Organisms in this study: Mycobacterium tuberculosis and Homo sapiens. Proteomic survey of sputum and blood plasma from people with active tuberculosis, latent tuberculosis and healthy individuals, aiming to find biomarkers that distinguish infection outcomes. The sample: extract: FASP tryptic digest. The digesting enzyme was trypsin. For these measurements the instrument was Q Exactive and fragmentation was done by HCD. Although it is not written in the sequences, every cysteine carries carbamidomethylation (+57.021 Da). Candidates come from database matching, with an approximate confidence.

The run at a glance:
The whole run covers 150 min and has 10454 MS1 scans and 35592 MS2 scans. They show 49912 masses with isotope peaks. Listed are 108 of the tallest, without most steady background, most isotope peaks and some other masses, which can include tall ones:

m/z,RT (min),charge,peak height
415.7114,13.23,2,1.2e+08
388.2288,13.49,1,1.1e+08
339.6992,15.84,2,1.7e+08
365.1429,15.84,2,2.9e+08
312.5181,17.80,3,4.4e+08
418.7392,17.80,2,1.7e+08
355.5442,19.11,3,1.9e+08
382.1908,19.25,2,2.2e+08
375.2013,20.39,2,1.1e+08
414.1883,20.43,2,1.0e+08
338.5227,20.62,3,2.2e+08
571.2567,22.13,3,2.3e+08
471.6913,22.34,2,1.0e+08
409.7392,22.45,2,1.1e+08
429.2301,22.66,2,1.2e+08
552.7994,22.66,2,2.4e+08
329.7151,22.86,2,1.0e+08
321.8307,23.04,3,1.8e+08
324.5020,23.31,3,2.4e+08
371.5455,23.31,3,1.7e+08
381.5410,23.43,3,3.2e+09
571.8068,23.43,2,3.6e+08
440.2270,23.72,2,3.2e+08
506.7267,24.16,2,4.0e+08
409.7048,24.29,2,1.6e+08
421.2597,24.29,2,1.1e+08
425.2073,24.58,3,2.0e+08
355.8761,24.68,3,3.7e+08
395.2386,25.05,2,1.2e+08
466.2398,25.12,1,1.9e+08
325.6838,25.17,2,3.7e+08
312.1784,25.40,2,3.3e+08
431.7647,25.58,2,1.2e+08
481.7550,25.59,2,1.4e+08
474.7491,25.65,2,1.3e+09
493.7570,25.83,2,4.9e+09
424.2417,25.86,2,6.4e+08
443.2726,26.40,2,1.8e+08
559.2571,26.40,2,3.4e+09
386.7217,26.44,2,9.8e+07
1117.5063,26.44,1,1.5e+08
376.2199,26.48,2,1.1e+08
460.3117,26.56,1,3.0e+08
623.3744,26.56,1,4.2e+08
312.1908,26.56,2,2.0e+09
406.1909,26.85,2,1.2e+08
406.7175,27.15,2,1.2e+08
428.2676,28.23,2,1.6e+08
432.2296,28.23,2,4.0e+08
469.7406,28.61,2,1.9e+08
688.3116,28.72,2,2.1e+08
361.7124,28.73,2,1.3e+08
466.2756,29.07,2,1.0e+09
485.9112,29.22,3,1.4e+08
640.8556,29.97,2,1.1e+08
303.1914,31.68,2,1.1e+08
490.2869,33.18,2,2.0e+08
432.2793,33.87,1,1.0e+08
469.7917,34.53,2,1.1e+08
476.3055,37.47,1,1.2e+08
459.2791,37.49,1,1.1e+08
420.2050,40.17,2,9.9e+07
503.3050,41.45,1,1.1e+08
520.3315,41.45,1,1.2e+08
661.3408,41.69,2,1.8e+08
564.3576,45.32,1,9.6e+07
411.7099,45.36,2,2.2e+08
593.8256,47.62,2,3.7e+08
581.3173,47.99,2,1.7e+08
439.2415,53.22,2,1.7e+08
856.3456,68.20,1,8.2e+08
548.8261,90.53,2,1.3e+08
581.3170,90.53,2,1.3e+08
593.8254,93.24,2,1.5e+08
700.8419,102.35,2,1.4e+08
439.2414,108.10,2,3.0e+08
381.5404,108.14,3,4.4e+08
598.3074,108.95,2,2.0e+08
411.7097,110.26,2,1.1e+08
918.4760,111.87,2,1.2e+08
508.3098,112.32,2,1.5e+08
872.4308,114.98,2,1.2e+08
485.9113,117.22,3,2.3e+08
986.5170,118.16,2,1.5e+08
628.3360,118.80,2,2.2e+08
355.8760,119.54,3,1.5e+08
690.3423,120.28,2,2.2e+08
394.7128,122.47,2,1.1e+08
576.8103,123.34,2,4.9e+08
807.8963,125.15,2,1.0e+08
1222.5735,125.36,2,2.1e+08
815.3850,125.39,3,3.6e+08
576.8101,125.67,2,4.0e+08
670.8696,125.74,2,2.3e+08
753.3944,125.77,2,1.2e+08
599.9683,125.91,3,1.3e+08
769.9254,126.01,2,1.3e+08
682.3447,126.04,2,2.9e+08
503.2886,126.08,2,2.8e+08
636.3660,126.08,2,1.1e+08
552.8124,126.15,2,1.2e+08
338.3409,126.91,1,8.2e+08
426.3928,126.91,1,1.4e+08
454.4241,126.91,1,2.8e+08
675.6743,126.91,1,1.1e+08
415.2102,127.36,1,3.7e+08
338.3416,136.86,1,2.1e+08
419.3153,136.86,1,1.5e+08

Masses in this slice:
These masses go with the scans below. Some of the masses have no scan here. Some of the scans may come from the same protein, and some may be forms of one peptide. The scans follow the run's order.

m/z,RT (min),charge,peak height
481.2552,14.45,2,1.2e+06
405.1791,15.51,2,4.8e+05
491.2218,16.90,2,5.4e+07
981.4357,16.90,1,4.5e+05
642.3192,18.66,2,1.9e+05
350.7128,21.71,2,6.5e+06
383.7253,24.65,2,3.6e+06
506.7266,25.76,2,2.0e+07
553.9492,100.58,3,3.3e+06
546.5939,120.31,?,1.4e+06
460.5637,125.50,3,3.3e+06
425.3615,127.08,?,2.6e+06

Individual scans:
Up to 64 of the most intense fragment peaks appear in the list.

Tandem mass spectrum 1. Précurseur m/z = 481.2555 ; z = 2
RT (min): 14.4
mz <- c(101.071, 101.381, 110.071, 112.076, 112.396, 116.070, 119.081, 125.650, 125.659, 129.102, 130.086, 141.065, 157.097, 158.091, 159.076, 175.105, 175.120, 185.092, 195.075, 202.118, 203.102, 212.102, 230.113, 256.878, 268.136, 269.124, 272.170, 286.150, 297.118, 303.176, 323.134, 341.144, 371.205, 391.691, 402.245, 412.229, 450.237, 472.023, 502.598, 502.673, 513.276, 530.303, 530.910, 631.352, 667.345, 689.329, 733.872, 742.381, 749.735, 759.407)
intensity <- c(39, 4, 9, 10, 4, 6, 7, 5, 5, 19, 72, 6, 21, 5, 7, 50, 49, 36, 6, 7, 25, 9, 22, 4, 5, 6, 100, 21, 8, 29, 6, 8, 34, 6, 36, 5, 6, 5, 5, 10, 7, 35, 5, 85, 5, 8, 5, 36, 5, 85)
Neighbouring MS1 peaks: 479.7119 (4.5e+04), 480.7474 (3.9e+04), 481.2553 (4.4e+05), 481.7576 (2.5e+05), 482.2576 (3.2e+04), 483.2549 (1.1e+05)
Suggested sequence: TTQTQVQR
Conf.: very high
Protein: Cysteine-rich secretory protein 3 (CRISP3, P54108)
Identified fragments: 101.071: imm(Q), 158.091: y1-NH3, 175.105: a2, 175.120: y1, 185.092: b2-H2O, 202.118: internal-TQ-CO, 203.102: b2, 212.102: internal-TQ-H2O, 230.113: internal-TQ, 286.150: y2-NH3, 303.176: y2, 371.205: y6-H2O^2+, 402.245: y3, 513.276: y4-NH3, 530.303: y4, 631.352: y5, 742.381: y6-NH3, 759.407: y6

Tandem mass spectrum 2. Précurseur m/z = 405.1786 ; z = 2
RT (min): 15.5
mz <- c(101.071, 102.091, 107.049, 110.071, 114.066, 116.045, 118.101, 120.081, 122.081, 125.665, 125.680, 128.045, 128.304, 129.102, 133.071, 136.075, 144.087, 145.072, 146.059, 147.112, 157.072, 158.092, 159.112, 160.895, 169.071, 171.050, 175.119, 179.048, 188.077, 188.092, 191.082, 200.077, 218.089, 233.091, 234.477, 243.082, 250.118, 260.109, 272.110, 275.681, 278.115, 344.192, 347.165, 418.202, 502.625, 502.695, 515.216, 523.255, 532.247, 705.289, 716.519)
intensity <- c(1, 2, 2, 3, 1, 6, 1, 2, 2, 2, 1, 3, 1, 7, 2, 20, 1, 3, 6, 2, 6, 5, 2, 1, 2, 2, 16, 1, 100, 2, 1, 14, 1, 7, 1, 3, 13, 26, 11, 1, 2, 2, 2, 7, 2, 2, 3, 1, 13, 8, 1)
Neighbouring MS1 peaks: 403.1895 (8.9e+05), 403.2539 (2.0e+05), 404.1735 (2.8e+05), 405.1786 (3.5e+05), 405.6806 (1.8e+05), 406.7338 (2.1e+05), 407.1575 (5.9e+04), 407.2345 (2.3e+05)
Suggested sequence: NYNAGDR
Conf.: high
Protein: Lysozyme C (LYZ, P61626)
Identified fragments: 136.075: imm(Y), 158.092: y1-NH3, 175.119: y1, 250.118: a2, 278.115: b2, 347.165: y3, 418.202: y4, 515.216: y5-NH3, 532.247: y5

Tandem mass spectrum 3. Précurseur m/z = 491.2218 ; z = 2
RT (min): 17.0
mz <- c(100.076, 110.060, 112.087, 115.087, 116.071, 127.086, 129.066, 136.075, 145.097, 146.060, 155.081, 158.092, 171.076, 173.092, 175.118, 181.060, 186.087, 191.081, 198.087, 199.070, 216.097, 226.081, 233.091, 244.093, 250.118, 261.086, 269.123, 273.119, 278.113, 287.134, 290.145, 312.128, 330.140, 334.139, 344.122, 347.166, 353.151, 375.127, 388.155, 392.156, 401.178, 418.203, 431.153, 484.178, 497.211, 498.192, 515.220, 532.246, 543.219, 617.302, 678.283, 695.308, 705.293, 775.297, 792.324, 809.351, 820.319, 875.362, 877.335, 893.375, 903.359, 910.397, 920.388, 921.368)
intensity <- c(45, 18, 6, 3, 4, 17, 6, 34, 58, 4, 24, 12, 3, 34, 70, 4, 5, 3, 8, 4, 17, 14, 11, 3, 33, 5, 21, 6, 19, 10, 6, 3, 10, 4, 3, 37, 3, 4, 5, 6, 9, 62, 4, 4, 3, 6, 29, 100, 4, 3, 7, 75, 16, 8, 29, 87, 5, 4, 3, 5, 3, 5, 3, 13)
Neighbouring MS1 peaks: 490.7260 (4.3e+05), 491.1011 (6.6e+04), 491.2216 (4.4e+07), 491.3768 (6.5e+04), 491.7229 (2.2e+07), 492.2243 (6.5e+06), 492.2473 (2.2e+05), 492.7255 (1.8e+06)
Compared with scan 2, the neutral mass is about 172.09 Da heavier. Shared peaks include that scan's y1, y3, y4 and y5.
Suggested sequence: ATNYNAGDR
Conf.: very high
Protein: Lysozyme C (LYZ, P61626)
Identified fragments: 112.087: imm(R-NH3), 129.066: internal-AG, 136.075: imm(Y), 145.097: a2, 155.081: b2-H2O, 158.092: y1-NH3, 173.092: b2, 175.118: y1, 186.087: internal-NA, 198.087: internal-TN-H2O, 216.097: internal-TN, 244.093: internal-AGD, 250.118: internal-NY-CO, 269.123: b3-H2O, 273.119: y2-NH3, 278.113: internal-NY, 287.134: b3, 290.145: y2, 330.140: y3-NH3, 347.166: y3, 392.156: internal-NYN, 401.178: y4-NH3, 418.203: y4, 515.220: y5-NH3, 532.246: y5, 678.283: y6-NH3, 695.308: y6, 792.324: y7-NH3, 809.351: y7, 893.375: y8-NH3, 910.397: y8

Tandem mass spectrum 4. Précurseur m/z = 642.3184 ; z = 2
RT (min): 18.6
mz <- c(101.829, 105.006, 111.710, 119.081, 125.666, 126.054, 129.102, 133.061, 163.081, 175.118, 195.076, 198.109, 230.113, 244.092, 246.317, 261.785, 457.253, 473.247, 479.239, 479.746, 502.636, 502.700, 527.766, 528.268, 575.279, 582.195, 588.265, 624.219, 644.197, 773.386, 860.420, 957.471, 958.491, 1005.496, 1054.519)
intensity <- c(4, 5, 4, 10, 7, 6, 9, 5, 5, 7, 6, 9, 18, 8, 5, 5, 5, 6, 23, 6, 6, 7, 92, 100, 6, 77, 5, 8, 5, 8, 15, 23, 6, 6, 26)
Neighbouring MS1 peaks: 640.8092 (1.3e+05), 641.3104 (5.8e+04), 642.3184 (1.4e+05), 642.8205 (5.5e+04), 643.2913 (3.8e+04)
Suggested sequence: TQPPSASGTPGQR
Conf.: very high
Protein: Immunoglobulin lambda variable 1-47 (IGLV1-47, P01700) (or a close relative)
Identified fragments: 175.118: y1, 230.113: b2, 457.253: y4, 479.239: y10^2+, 527.766: y11^2+, 528.268: y11^2+ isotope, 773.386: y8, 860.420: y9, 957.471: y10, 1054.519: y11

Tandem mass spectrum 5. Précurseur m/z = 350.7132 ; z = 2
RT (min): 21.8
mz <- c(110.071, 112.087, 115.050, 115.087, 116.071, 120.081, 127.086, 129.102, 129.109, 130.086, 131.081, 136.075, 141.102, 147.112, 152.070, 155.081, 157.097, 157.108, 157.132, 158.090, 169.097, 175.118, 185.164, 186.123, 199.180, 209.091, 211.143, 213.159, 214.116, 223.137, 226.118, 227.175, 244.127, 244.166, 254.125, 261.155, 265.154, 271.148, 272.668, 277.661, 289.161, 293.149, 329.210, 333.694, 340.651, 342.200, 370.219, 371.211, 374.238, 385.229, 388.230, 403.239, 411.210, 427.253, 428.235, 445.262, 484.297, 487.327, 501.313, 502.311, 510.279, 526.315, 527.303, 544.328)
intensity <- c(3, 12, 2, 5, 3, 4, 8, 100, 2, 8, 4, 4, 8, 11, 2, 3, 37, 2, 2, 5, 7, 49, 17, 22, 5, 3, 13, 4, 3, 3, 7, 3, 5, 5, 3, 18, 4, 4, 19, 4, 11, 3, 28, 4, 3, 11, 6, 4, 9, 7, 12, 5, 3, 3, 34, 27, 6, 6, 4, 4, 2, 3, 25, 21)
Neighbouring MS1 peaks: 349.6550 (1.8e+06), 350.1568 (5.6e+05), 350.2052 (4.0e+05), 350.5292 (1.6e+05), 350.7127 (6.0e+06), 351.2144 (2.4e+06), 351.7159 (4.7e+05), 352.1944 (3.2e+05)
Suggested sequence: VGVGRGR
Conf.: low
Protein: Sorting nexin-3 (SNX3, O60493), if the peptide is right
Identified fragments: 112.087: imm(R-NH3), 129.102: a2, 157.097: b2, 157.108: y1-H2O, 158.090: y1-NH3, 175.118: y1, 214.116: internal-GVG, 223.137: y4^2+, 272.668: y5^2+, 342.200: parent-NH3^2+, 370.219: internal-GVGR, 371.211: y3-NH3, 427.253: y4-H2O, 428.235: y4-NH3, 445.262: y4, 527.303: y5-NH3, 544.328: y5

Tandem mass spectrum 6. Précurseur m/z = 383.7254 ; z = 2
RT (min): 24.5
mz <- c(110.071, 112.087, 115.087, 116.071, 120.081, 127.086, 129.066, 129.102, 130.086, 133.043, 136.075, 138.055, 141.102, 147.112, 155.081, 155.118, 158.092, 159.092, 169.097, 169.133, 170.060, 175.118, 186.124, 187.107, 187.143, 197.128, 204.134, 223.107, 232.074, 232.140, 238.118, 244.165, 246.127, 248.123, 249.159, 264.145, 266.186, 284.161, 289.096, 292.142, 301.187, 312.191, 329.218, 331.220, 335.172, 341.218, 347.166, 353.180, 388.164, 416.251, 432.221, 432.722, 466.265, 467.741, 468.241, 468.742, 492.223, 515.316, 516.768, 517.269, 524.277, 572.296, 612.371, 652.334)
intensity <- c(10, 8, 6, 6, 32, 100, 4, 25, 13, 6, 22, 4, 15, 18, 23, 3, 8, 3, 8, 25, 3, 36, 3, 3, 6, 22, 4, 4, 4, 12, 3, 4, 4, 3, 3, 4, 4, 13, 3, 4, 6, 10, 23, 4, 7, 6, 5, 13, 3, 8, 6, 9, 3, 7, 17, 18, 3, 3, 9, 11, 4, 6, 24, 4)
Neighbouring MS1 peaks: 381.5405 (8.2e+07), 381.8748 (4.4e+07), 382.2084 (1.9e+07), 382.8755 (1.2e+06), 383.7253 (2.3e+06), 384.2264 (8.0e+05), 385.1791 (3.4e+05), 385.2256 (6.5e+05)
Suggested sequence: GPPTGPIK
Conf.: high
Protein: Titin (TTN, Q8WZ42)
Identified fragments: 127.086: a2, 129.102: y1-H2O, 130.086: y1-NH3, 147.112: y1, 155.081: b2, 249.159: y5-H2O^2+, 335.172: b4-H2O, 353.180: b4, 466.265: internal-PTGPI, 515.316: y5, 612.371: y6

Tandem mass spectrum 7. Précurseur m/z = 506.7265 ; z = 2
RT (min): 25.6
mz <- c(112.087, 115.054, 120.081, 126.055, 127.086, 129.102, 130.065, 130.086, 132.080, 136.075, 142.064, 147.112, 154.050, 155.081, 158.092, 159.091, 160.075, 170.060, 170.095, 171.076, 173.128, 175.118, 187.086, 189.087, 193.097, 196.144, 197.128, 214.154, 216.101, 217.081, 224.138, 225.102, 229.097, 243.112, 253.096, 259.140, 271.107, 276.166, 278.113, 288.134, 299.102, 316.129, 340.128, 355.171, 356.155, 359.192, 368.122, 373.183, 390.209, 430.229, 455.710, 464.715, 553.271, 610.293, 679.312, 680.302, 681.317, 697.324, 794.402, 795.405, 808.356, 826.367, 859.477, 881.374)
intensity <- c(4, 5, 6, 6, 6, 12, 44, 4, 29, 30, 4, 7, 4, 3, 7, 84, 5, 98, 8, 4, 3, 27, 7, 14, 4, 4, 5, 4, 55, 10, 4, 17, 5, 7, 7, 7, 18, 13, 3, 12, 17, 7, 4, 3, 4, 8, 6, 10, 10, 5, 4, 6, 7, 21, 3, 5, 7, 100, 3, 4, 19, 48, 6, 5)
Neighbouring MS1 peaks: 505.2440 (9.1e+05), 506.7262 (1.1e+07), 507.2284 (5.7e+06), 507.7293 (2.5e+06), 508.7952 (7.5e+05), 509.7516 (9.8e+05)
Suggested sequence: WESGYNTR
Conf.: very high
Protein: Lysozyme C (LYZ, P61626)
Identified fragments: 112.087: imm(R-NH3), 136.075: imm(Y), 158.092: y1-NH3, 159.091: imm(W), 175.118: y1, 189.087: internal-ES-CO, 217.081: internal-ES, 259.140: y2-NH3, 276.166: y2, 278.113: internal-YN, 288.134: a2, 316.129: b2, 373.183: y3-NH3, 390.209: y3, 553.271: y4, 610.293: y5, 679.312: y6-H2O, 680.302: y6-NH3, 697.324: y6, 808.356: y7-H2O, 826.367: y7

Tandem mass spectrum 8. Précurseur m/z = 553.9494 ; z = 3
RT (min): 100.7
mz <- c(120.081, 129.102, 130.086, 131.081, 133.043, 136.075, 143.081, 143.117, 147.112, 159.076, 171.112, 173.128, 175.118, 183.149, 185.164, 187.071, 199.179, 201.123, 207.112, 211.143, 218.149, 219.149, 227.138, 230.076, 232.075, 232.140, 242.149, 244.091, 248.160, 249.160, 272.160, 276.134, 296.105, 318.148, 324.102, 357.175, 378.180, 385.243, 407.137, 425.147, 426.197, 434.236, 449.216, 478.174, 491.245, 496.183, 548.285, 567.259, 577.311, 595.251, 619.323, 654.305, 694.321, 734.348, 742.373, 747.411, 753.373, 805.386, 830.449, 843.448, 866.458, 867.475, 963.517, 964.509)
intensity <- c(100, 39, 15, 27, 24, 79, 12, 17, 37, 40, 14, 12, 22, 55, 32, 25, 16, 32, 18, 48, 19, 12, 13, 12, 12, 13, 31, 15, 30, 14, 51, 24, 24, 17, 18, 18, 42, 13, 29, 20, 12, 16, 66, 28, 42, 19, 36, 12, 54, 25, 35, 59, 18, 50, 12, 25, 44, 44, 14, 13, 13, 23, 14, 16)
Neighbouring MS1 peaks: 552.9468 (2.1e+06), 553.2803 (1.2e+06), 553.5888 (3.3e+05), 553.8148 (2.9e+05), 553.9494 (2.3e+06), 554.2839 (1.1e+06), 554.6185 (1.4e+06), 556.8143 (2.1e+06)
Suggested sequence: SALLQDNIADAVACAK
Conf.: very high
Protein: Lysozyme C (LYZ, P61626)
Identified fragments: 129.102: y1-H2O, 130.086: y1-NH3, 131.081: a2, 133.043: imm(C(cam)), 147.112: y1, 159.076: b2, 201.123: y2-NH3, 218.149: y2, 242.149: internal-AVA, 272.160: b3, 357.175: internal-LQD, 378.180: y3, 385.243: b4, 449.216: y4, 548.285: y5, 619.323: y6, 734.348: y7, 742.373: b7, 805.386: y8

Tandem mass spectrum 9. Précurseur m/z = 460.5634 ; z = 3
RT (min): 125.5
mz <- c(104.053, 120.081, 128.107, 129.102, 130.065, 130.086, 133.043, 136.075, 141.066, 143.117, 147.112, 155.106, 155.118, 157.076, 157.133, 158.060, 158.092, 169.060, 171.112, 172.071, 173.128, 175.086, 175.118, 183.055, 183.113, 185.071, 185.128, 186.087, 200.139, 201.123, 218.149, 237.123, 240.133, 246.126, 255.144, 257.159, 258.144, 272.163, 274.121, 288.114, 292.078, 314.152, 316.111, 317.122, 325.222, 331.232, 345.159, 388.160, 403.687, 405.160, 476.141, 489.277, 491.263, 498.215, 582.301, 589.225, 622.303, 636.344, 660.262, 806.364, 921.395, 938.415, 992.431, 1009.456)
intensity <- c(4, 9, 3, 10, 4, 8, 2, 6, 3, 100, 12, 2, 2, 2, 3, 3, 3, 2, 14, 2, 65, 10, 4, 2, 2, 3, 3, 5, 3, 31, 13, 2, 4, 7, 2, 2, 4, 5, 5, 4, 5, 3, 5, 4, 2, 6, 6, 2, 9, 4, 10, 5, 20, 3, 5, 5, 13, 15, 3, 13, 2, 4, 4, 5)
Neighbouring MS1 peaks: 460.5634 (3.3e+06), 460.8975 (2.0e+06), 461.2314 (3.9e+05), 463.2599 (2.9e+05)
Suggested sequence: GISLANW[Oxidation]MCLAK
Conf.: moderate
Could also be: GISLANWM[Oxidation]CLAK, very low
Protein: Lysozyme C (LYZ, P61626)
Identified fragments, assuming the first: 104.053: imm(M), 129.102: y1-H2O, 130.086: y1-NH3, 133.043: imm(C(cam)), 143.117: a2, 147.112: y1, 157.133: internal-LA-CO, 158.092: internal-AN-CO, 171.112: b2, 185.128: internal-LA, 186.087: internal-AN, 200.139: y2-H2O, 201.123: y2-NH3, 218.149: y2, 240.133: b3-H2O, 246.126: internal-CL-CO, 258.144: b3, 274.121: internal-CL, 292.078: internal-MC, 317.122: internal-NW[Oxidation], 331.232: y3, 345.159: internal-CLA, 388.160: internal-ANW[Oxidation], 405.160: internal-MCL, 491.263: y4, 622.303: y5, 921.395: y7-NH3, 938.415: y7, 992.431: y8-NH3, 1009.456: y8

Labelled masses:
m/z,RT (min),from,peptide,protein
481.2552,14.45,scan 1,TTQTQVQR,CRISP3
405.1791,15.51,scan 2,NYNAGDR,LYZ
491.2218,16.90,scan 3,ATNYNAGDR,LYZ
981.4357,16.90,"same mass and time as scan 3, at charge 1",ATNYNAGDR,LYZ
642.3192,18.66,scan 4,TQPPSASGTPGQR,IGLV1-47 (or a close relative)
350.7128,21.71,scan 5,VGVGRGR (uncertain),"SNX3, if the peptide is right"
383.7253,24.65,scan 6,GPPTGPIK,TTN
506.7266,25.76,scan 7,WESGYNTR,LYZ
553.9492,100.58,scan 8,SALLQDNIADAVACAK,LYZ
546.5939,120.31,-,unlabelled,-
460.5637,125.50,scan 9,GISLANW[Oxidation]MCLAK (site uncertain),LYZ
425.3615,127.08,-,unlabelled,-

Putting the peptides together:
- Scans 2, 3, 7, 8 and 9: 5 peptides of Lysozyme C (LYZ, P61626). These scans cover residues 40-68 and 100-115 of its 148 residues.